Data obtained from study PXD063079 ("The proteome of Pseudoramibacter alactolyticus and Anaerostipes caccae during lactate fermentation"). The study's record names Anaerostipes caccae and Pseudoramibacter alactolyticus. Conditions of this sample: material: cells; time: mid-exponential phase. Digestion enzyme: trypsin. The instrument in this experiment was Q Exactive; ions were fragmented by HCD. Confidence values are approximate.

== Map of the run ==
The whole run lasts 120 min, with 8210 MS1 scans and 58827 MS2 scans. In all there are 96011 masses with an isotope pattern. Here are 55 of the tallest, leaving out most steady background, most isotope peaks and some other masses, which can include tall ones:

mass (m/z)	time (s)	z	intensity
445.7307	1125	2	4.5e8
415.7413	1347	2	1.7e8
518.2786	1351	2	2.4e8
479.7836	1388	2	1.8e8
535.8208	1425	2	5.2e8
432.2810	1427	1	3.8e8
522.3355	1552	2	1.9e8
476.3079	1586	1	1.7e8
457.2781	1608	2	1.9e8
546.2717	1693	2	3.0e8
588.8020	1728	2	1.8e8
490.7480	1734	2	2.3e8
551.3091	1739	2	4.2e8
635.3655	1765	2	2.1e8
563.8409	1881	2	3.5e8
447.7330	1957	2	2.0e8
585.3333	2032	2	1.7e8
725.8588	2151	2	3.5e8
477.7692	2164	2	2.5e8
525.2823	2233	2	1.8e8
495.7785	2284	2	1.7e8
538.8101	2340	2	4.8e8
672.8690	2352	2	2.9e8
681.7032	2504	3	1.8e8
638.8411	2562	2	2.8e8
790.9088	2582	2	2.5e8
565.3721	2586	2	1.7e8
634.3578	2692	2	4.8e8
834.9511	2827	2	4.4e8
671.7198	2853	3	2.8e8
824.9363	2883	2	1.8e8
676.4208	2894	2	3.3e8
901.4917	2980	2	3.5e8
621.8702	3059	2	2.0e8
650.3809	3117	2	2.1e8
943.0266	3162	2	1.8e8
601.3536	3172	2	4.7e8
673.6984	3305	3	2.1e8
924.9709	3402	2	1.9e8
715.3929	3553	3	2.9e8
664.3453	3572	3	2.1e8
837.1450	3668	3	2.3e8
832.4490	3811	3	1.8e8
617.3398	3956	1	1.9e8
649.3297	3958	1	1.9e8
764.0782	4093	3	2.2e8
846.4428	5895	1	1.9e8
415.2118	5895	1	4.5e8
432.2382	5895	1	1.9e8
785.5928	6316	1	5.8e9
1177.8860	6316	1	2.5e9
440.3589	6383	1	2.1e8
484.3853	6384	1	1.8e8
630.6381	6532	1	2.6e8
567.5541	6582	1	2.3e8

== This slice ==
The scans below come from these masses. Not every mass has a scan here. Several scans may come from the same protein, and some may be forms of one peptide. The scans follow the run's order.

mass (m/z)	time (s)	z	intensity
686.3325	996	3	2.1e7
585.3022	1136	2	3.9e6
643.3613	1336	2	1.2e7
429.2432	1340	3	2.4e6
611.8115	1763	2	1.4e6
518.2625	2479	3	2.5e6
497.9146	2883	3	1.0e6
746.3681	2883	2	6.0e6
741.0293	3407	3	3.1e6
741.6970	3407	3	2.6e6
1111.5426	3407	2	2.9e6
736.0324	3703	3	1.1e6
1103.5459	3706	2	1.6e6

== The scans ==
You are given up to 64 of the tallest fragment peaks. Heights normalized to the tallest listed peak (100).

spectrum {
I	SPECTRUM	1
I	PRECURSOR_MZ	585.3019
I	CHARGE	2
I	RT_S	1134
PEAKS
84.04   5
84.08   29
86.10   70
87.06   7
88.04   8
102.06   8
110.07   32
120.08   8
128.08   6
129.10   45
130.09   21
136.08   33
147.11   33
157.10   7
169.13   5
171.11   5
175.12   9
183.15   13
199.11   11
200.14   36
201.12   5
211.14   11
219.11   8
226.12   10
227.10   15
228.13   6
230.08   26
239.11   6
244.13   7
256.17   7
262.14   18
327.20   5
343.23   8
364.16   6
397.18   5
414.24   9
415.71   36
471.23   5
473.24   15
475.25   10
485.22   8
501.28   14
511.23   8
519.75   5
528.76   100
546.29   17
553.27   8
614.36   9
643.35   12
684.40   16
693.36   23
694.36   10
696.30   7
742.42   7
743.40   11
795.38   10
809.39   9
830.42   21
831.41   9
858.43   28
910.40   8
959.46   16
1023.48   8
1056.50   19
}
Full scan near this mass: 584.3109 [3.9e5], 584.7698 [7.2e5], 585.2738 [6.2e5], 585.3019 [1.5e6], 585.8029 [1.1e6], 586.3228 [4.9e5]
Matched peaks:
| m/z | ion |
|---|---|
| 147.11 | y1 |
| 262.14 | y2 |
| 475.25 | y4 |
| 546.29 | y5 |
| 693.36 | y6 |
| 830.42 | y7 |
| 415.71 | y7++ |
| 959.46 | y8 |
| 1056.50 | y9 |
| 528.76 | y9++ |
| 211.14 | b2 |
| 809.39 | b7 |
| 1023.48 | b9 |
| 129.10 | y1-H2O |
| 130.09 | y1-NH3 |
| 244.13 | y2-H2O |
| 471.23 | y8-H2O++ |
| 519.75 | y9-H2O++ |
| 183.15 | a2 |
| 199.11 | PE-CO internal |
| 219.11 | FA internal |
| 227.10 | PE internal |
| 364.16 | PEH internal |
| 511.23 | PEHF internal |
| 84.04 | Imm-E-H2O |
| 84.08 | Imm-K-NH3 |
| 86.10 | Imm-L/I |
| 87.06 | Imm-N |
| 88.04 | Imm-D |
| 102.06 | Imm-E |
| 110.07 | Imm-H |
| 120.08 | Imm-F |
Candidates:
1) IPEHFANVDK	high
Source protein: Meso-diaminopimelate D-dehydrogenase (ANACAC_02722, B0MGK4, Anaerostipes caccae)

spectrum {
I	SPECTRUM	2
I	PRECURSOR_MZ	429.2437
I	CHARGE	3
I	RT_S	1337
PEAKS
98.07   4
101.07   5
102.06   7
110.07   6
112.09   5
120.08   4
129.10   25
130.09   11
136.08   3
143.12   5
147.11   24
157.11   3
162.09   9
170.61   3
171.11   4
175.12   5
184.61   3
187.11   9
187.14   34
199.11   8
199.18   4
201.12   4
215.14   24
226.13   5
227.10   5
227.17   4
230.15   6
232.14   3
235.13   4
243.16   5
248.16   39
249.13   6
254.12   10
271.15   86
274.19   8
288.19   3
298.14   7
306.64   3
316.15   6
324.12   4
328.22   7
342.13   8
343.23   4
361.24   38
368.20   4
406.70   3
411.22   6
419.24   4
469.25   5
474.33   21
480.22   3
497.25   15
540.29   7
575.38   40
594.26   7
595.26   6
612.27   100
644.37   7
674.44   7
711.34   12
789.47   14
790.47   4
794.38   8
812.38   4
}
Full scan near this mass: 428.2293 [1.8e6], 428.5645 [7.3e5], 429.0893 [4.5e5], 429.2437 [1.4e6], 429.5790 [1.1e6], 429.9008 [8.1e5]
Matched peaks:
| m/z | ion |
|---|---|
| 147.11 | y1 |
| 248.16 | y2 |
| 361.24 | y3 |
| 474.33 | y4 |
| 575.38 | y5 |
| 288.19 | y5++ |
| 674.44 | y6 |
| 789.47 | y7 |
| 271.15 | b2 |
| 368.20 | b3 |
| 184.61 | b3++ |
| 497.25 | b4 |
| 249.13 | b4++ |
| 612.27 | b5 |
| 306.64 | b5++ |
| 711.34 | b6 |
| 812.38 | b7 |
| 406.70 | b7++ |
| 129.10 | y1-H2O |
| 130.09 | y1-NH3 |
| 230.15 | y2-H2O |
| 343.23 | y3-H2O |
| 254.12 | b2-NH3 |
| 480.22 | b4-NH3 |
| 594.26 | b5-H2O |
| 794.38 | b7-H2O |
| 243.16 | a2 |
| 469.25 | a4 |
| 187.14 | TI-CO internal |
| 199.11 | PE-CO internal |
| 199.18 | IL-CO internal |
| 201.12 | VT internal |
| 215.14 | TI internal |
| 227.10 | PE internal |
| 227.17 | IL internal |
| 298.14 | DVT-H2O internal |
| 316.15 | DVT internal |
| 324.12 | PED-H2O internal |
| 328.22 | TIL internal |
| 342.13 | PED internal |
| 102.06 | Imm-E |
| 112.09 | Imm-R-NH3 |
Candidates:
1) RNPEDVTILTK	high
Source protein: Meso-diaminopimelate D-dehydrogenase (ANACAC_02722, B0MGK4, Anaerostipes caccae)

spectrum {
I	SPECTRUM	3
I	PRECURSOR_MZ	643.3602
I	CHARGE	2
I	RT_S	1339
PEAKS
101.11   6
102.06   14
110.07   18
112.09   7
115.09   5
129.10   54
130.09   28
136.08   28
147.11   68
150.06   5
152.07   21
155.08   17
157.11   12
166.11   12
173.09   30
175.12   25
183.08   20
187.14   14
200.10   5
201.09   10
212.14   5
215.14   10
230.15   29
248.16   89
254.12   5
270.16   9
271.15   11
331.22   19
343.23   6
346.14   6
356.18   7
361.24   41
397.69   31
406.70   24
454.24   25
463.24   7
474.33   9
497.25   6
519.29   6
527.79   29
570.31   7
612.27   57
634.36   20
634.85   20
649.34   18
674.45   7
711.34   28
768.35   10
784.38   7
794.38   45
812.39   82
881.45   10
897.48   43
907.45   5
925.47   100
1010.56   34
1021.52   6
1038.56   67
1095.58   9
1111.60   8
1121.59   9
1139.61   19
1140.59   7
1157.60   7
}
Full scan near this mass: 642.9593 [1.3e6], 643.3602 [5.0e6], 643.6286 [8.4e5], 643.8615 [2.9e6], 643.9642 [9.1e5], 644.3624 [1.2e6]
Same neutral mass as scan 2, in a different charge state and at about the same time. Shared peaks include that scan's b6, b7, b7++, y1, y2, y3, y4 and y6.
Matched peaks:
| m/z | ion |
|---|---|
| 147.11 | y1 |
| 248.16 | y2 |
| 361.24 | y3 |
| 474.33 | y4 |
| 674.45 | y6 |
| 271.15 | b2 |
| 497.25 | b4 |
| 612.27 | b5 |
| 711.34 | b6 |
| 356.18 | b6++ |
| 812.39 | b7 |
| 406.70 | b7++ |
| 925.47 | b8 |
| 463.24 | b8++ |
| 1038.56 | b9 |
| 1139.61 | b10 |
| 570.31 | b10++ |
| 129.10 | y1-H2O |
| 130.09 | y1-NH3 |
| 230.15 | y2-H2O |
| 343.23 | y3-H2O |
| 1111.60 | y10-H2O |
| 254.12 | b2-NH3 |
| 794.38 | b7-H2O |
| 397.69 | b7-H2O++ |
| 454.24 | b8-H2O++ |
| 1021.52 | b9-NH3 |
| 1121.59 | b10-H2O |
| 897.48 | a8 |
| 1010.56 | a9 |
| 634.36 | prec-H2O++ |
| 634.85 | prec-NH3++ |
| 187.14 | TI-CO internal |
| 215.14 | TI internal |
| 101.11 | Imm-K |
| 102.06 | Imm-E |
| 112.09 | Imm-R-NH3 |
Candidates:
1) RNPEDVTILTK	high
Source protein: Meso-diaminopimelate D-dehydrogenase (ANACAC_02722, B0MGK4, Anaerostipes caccae)

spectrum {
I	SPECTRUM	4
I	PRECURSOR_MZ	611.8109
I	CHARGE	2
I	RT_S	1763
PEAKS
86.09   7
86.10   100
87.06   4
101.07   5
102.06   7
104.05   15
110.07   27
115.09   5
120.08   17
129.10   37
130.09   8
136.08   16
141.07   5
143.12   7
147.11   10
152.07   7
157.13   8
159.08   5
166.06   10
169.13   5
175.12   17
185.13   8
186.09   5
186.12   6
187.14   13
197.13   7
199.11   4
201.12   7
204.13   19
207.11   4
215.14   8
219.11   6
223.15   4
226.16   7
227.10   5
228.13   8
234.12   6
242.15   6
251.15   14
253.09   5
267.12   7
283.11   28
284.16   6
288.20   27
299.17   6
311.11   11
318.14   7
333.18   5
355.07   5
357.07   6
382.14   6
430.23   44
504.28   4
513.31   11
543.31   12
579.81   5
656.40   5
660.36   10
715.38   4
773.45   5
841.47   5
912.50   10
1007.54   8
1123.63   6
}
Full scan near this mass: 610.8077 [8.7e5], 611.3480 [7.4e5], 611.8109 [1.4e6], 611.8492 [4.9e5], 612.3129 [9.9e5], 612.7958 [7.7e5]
Matched peaks:
| m/z | ion |
|---|---|
| 147.11 | y1 |
| 204.13 | y2 |
| 333.18 | y3 |
| 430.23 | y4 |
| 543.31 | y5 |
| 656.40 | y6 |
| 841.47 | y8 |
| 912.50 | y9 |
| 311.11 | b2 |
| 382.14 | b3 |
| 129.10 | y1-H2O |
| 130.09 | y1-NH3 |
| 186.12 | y2-H2O |
| 318.14 | b3-CH4SO |
| 283.11 | a2 |
| 579.81 | prec-CH4SO++ |
| 157.13 | AI-CO internal |
| 185.13 | AI internal |
| 186.09 | AN internal |
| 199.11 | PE-CO internal |
| 227.10 | PE internal |
| 299.17 | NAI internal |
| 86.10 | Imm-L/I |
| 87.06 | Imm-N |
| 102.06 | Imm-E |
| 104.05 | Imm-M |
| 136.08 | Imm-Y |
Candidates:
1) M[+15.9949]YANAILPEGK	high
Source protein: Meso-diaminopimelate D-dehydrogenase (ANACAC_02722, B0MGK4, Anaerostipes caccae)

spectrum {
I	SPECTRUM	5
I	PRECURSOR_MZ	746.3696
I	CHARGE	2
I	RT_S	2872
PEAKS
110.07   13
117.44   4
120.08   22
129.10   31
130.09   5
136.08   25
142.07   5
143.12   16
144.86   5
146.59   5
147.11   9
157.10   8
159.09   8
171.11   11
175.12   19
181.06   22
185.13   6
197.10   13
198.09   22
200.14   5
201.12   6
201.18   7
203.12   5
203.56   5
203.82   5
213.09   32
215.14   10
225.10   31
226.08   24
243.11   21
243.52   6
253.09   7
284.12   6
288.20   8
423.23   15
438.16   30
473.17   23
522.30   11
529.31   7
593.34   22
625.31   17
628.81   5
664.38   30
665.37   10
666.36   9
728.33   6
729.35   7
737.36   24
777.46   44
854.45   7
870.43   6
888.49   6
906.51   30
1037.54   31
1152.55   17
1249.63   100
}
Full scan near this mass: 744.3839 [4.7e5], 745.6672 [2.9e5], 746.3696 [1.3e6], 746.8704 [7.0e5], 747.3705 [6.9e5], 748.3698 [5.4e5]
Matched peaks:
| m/z | ion |
|---|---|
| 175.12 | y1 |
| 423.23 | y3 |
| 522.30 | y4 |
| 593.34 | y5 |
| 664.38 | y6 |
| 777.46 | y7 |
| 906.51 | y8 |
| 1037.54 | y9 |
| 1152.55 | y10 |
| 1249.63 | y11 |
| 625.31 | y11++ |
| 243.11 | b2 |
| 888.49 | y8-H2O |
| 225.10 | b2-H2O |
| 226.08 | b2-NH3 |
| 438.16 | b4-NH3 |
| 737.36 | prec-H2O++ |
| 143.12 | AV-CO internal |
| 171.11 | AV internal |
| 185.13 | LA internal |
| 213.09 | PD internal |
| 473.17 | PDME internal |
| 120.08 | Imm-F |
Candidates:
1) QNPDMELAAVFTR	high
Source protein: Meso-diaminopimelate D-dehydrogenase (ANACAC_02722, B0MGK4, Anaerostipes caccae)

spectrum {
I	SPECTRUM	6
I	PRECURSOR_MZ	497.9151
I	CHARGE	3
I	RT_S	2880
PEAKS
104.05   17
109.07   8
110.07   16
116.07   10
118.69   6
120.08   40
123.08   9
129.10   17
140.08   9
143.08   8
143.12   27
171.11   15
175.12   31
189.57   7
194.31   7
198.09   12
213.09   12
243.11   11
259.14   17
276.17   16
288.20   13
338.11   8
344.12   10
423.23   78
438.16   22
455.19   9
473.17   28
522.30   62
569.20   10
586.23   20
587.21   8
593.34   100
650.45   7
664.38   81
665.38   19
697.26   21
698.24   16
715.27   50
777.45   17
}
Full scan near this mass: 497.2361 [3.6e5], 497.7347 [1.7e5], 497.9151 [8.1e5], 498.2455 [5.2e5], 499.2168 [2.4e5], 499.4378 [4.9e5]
Same neutral mass as scan 5, in a different charge state and at about the same time. Recurring here: that scan's b2, y1, y3, y4, y5, y6 and y7.
Matched peaks:
| m/z | ion |
|---|---|
| 175.12 | y1 |
| 276.17 | y2 |
| 423.23 | y3 |
| 522.30 | y4 |
| 593.34 | y5 |
| 664.38 | y6 |
| 777.45 | y7 |
| 243.11 | b2 |
| 455.19 | b4 |
| 586.23 | b5 |
| 715.27 | b6 |
| 259.14 | y2-NH3 |
| 438.16 | b4-NH3 |
| 569.20 | b5-NH3 |
| 697.26 | b6-H2O |
| 698.24 | b6-NH3 |
| 143.08 | AA internal |
| 143.12 | AV-CO internal |
| 171.11 | AV internal |
| 213.09 | PD internal |
| 473.17 | PDME internal |
| 104.05 | Imm-M |
| 120.08 | Imm-F |
Candidates:
1) QNPDMELAAVFTR	high
Source protein: Meso-diaminopimelate D-dehydrogenase (ANACAC_02722, B0MGK4, Anaerostipes caccae)

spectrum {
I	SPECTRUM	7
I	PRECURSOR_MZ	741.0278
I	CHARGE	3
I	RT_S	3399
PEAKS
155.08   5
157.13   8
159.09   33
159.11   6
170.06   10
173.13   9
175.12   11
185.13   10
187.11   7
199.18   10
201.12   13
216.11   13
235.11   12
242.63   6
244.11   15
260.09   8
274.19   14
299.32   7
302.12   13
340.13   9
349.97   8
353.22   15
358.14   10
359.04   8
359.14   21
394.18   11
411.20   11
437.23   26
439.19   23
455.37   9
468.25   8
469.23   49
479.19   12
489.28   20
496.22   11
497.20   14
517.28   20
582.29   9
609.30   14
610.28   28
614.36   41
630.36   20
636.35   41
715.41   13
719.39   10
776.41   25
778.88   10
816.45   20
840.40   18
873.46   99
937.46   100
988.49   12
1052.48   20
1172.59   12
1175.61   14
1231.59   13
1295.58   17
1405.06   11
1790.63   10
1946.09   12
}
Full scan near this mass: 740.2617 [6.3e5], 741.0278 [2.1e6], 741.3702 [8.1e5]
Matched peaks:
| m/z | ion |
|---|---|
| 175.12 | y1 |
| 489.28 | y4 |
| 636.35 | y5 |
| 840.40 | y7 |
| 937.46 | y8 |
| 469.23 | y8++ |
| 1052.48 | y9 |
| 1295.58 | y11 |
| 358.14 | b4 |
| 776.41 | y7-CH4SO |
| 873.46 | y8-CH4SO |
| 437.23 | y8-CH4SO++ |
| 988.49 | y9-CH4SO |
| 1231.59 | y11-CH4SO |
| 340.13 | b4-H2O |
| 439.19 | b5-H2O |
| 496.22 | b6-H2O |
| 497.20 | b6-NH3 |
| 609.30 | b7-H2O |
| 610.28 | b7-NH3 |
| 302.12 | PGM[+15.9949] internal |
| 359.14 | GWD internal |
| 159.09 | Imm-W |
Candidates:
1) EGGNVGIISVGWDPGM[+15.9949]FSLNR	fairly high
Source protein: Meso-diaminopimelate D-dehydrogenase (ANACAC_02722, B0MGK4, Anaerostipes caccae)

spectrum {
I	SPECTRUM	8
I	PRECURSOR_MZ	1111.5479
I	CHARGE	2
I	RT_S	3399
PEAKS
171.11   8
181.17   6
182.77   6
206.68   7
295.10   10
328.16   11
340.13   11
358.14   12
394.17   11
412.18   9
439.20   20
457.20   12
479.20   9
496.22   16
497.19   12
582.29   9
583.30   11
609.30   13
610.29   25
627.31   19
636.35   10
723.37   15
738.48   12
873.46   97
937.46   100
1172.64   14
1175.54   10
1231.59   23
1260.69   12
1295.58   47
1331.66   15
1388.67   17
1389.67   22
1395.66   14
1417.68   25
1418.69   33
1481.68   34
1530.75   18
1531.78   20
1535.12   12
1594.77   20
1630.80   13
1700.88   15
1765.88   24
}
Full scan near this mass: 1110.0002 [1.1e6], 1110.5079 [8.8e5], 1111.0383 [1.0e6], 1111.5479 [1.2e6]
Matched peaks:
| m/z | ion |
|---|---|
| 636.35 | y5 |
| 937.46 | y8 |
| 1295.58 | y11 |
| 1481.68 | y13 |
| 1594.77 | y14 |
| 358.14 | b4 |
| 457.20 | b5 |
| 627.31 | b7 |
| 340.13 | b4-H2O |
| 439.20 | b5-H2O |
| 496.22 | b6-H2O |
| 497.19 | b6-NH3 |
| 609.30 | b7-H2O |
| 610.29 | b7-NH3 |
| 723.37 | b8-NH3 |
| 171.11 | GI internal |
| 328.16 | GGNV internal |
Candidates:
1) EGGNVGIISVGWDP[+15.9949]GMFSLNR at M+1	low
2) EGGNVGIISVGWDPGM[+15.9949]FSLNR at M+1	low
These differ only in where the modification sits.
Source protein: Meso-diaminopimelate D-dehydrogenase (ANACAC_02722, B0MGK4, Anaerostipes caccae)

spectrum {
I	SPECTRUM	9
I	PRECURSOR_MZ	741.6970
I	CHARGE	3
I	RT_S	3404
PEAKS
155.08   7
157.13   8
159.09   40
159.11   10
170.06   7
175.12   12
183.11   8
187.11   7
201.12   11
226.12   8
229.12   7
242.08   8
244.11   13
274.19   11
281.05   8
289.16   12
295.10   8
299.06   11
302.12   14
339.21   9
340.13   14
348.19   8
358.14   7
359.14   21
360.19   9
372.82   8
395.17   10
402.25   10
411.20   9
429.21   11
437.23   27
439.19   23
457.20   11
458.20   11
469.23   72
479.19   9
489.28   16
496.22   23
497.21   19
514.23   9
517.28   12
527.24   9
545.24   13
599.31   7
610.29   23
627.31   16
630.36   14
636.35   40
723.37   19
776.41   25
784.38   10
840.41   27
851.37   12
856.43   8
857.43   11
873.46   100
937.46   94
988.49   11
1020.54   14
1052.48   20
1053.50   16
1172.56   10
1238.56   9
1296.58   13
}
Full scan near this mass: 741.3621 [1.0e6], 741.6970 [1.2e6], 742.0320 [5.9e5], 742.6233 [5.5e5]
Matched peaks:
| m/z | ion |
|---|---|
| 175.12 | y1 |
| 289.16 | y2 |
| 402.25 | y3 |
| 489.28 | y4 |
| 636.35 | y5 |
| 840.41 | y7 |
| 937.46 | y8 |
| 469.23 | y8++ |
| 1052.48 | y9 |
| 1238.56 | y10 |
| 358.14 | b4 |
| 457.20 | b5 |
| 514.23 | b6 |
| 627.31 | b7 |
| 776.41 | y7-CH4SO |
| 873.46 | y8-CH4SO |
| 437.23 | y8-CH4SO++ |
| 340.13 | b4-H2O |
| 439.19 | b5-H2O |
| 496.22 | b6-H2O |
| 497.21 | b6-NH3 |
| 610.29 | b7-NH3 |
| 723.37 | b8-NH3 |
| 429.21 | a5 |
| 599.31 | a7 |
| 155.08 | PG internal |
| 159.11 | SV-CO internal |
| 183.11 | IS-H2O internal |
| 187.11 | SV internal |
| 201.12 | IS internal |
| 244.11 | GW internal |
| 302.12 | WD internal |
| 348.19 | FSL internal |
| 359.14 | GWD internal |
| 458.20 | VGWD internal |
| 159.09 | Imm-W |
Candidates:
1) EGGNVGIISVGWDPGM[+15.9949]FSLNR at M+2	fairly high
2) EGGNVGIISVGWDP[+15.9949]GMFSLNR at M+2	very low
These differ only in where the modification sits.
Source protein: Meso-diaminopimelate D-dehydrogenase (ANACAC_02722, B0MGK4, Anaerostipes caccae)

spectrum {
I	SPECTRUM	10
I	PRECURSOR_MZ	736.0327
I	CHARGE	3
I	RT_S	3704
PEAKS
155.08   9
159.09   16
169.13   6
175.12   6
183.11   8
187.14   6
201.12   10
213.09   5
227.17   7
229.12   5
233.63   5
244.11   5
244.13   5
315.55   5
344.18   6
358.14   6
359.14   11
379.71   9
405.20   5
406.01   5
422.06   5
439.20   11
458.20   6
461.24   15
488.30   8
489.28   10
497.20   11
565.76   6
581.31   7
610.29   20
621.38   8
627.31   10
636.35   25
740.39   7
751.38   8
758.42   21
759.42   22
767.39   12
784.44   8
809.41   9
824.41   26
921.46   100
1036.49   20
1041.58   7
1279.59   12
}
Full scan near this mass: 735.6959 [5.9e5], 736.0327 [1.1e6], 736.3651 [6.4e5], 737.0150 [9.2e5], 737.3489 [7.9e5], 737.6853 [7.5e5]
Matched peaks:
| m/z | ion |
|---|---|
| 175.12 | y1 |
| 489.28 | y4 |
| 636.35 | y5 |
| 767.39 | y6 |
| 824.41 | y7 |
| 921.46 | y8 |
| 461.24 | y8++ |
| 1036.49 | y9 |
| 1279.59 | y11 |
| 358.14 | b4 |
| 627.31 | b7 |
| 740.39 | b8 |
| 439.20 | b5-H2O |
| 497.20 | b6-NH3 |
| 610.29 | b7-NH3 |
| 809.41 | b9-H2O |
| 155.08 | PG internal |
| 183.11 | IS-H2O internal |
| 201.12 | IS internal |
| 213.09 | DP internal |
| 227.17 | II internal |
| 244.11 | GW internal |
| 244.13 | SVG internal |
| 359.14 | GWD internal |
| 458.20 | VGWD internal |
| 159.09 | Imm-W |
Candidates:
1) EGGNVGIISVGWDPGMFSLNR at M+1	high
Source protein: Meso-diaminopimelate D-dehydrogenase (ANACAC_02722, B0MGK4, Anaerostipes caccae)

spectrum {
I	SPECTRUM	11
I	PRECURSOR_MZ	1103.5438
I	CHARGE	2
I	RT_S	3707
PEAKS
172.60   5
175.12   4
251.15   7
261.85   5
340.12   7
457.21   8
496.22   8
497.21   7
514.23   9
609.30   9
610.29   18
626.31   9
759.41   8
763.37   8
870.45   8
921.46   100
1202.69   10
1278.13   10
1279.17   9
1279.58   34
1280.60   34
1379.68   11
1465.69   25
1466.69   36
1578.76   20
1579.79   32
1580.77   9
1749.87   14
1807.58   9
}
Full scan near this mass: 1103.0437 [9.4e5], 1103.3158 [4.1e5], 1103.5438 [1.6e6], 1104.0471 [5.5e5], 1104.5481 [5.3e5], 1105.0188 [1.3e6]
Matched peaks:
| m/z | ion |
|---|---|
| 175.12 | y1 |
| 921.46 | y8 |
| 1279.58 | y11 |
| 1465.69 | y13 |
| 1578.76 | y14 |
| 457.21 | b5 |
| 514.23 | b6 |
| 340.12 | b4-H2O |
| 496.22 | b6-H2O |
| 497.21 | b6-NH3 |
| 609.30 | b7-H2O |
| 610.29 | b7-NH3 |
| 1466.69 | y13 13C |
Candidates:
1) EGGNVGIISVGWDPGMFSLNR at M+1	fairly high
Source protein: Meso-diaminopimelate D-dehydrogenase (ANACAC_02722, B0MGK4, Anaerostipes caccae)

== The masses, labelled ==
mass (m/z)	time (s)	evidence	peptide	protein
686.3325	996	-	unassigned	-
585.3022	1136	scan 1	IPEHFANVDK	Meso-diaminopimelate D-dehydrogenase (B0MGK4)
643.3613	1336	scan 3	RNPEDVTILTK	Meso-diaminopimelate D-dehydrogenase (B0MGK4)
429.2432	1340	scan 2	RNPEDVTILTK	Meso-diaminopimelate D-dehydrogenase (B0MGK4)
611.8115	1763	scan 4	M[+15.9949]YANAILPEGK	Meso-diaminopimelate D-dehydrogenase (B0MGK4)
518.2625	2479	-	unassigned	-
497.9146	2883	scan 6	QNPDMELAAVFTR	Meso-diaminopimelate D-dehydrogenase (B0MGK4)
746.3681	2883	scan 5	QNPDMELAAVFTR	Meso-diaminopimelate D-dehydrogenase (B0MGK4)
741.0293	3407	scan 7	EGGNVGIISVGWDPGM[+15.9949]FSLNR	Meso-diaminopimelate D-dehydrogenase (B0MGK4)
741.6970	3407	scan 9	EGGNVGIISVGWDPGM[+15.9949]FSLNR at M+2 (site uncertain)	Meso-diaminopimelate D-dehydrogenase (B0MGK4)
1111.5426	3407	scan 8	EGGNVGIISVGWDP[+15.9949]GMFSLNR at M+1 (site uncertain)	Meso-diaminopimelate D-dehydrogenase (B0MGK4)
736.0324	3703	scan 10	EGGNVGIISVGWDPGMFSLNR at M+1	Meso-diaminopimelate D-dehydrogenase (B0MGK4)
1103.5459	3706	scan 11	EGGNVGIISVGWDPGMFSLNR at M+1	Meso-diaminopimelate D-dehydrogenase (B0MGK4)

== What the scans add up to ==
- Scans 1, 2, 3, 4, 5, 6, 7, 8, 9, 10 and 11: 5 peptides of Meso-diaminopimelate D-dehydrogenase (ANACAC_02722, B0MGK4, Anaerostipes caccae). These scans cover residues 23-46, 99-108 and 112-143 of its 328 residues.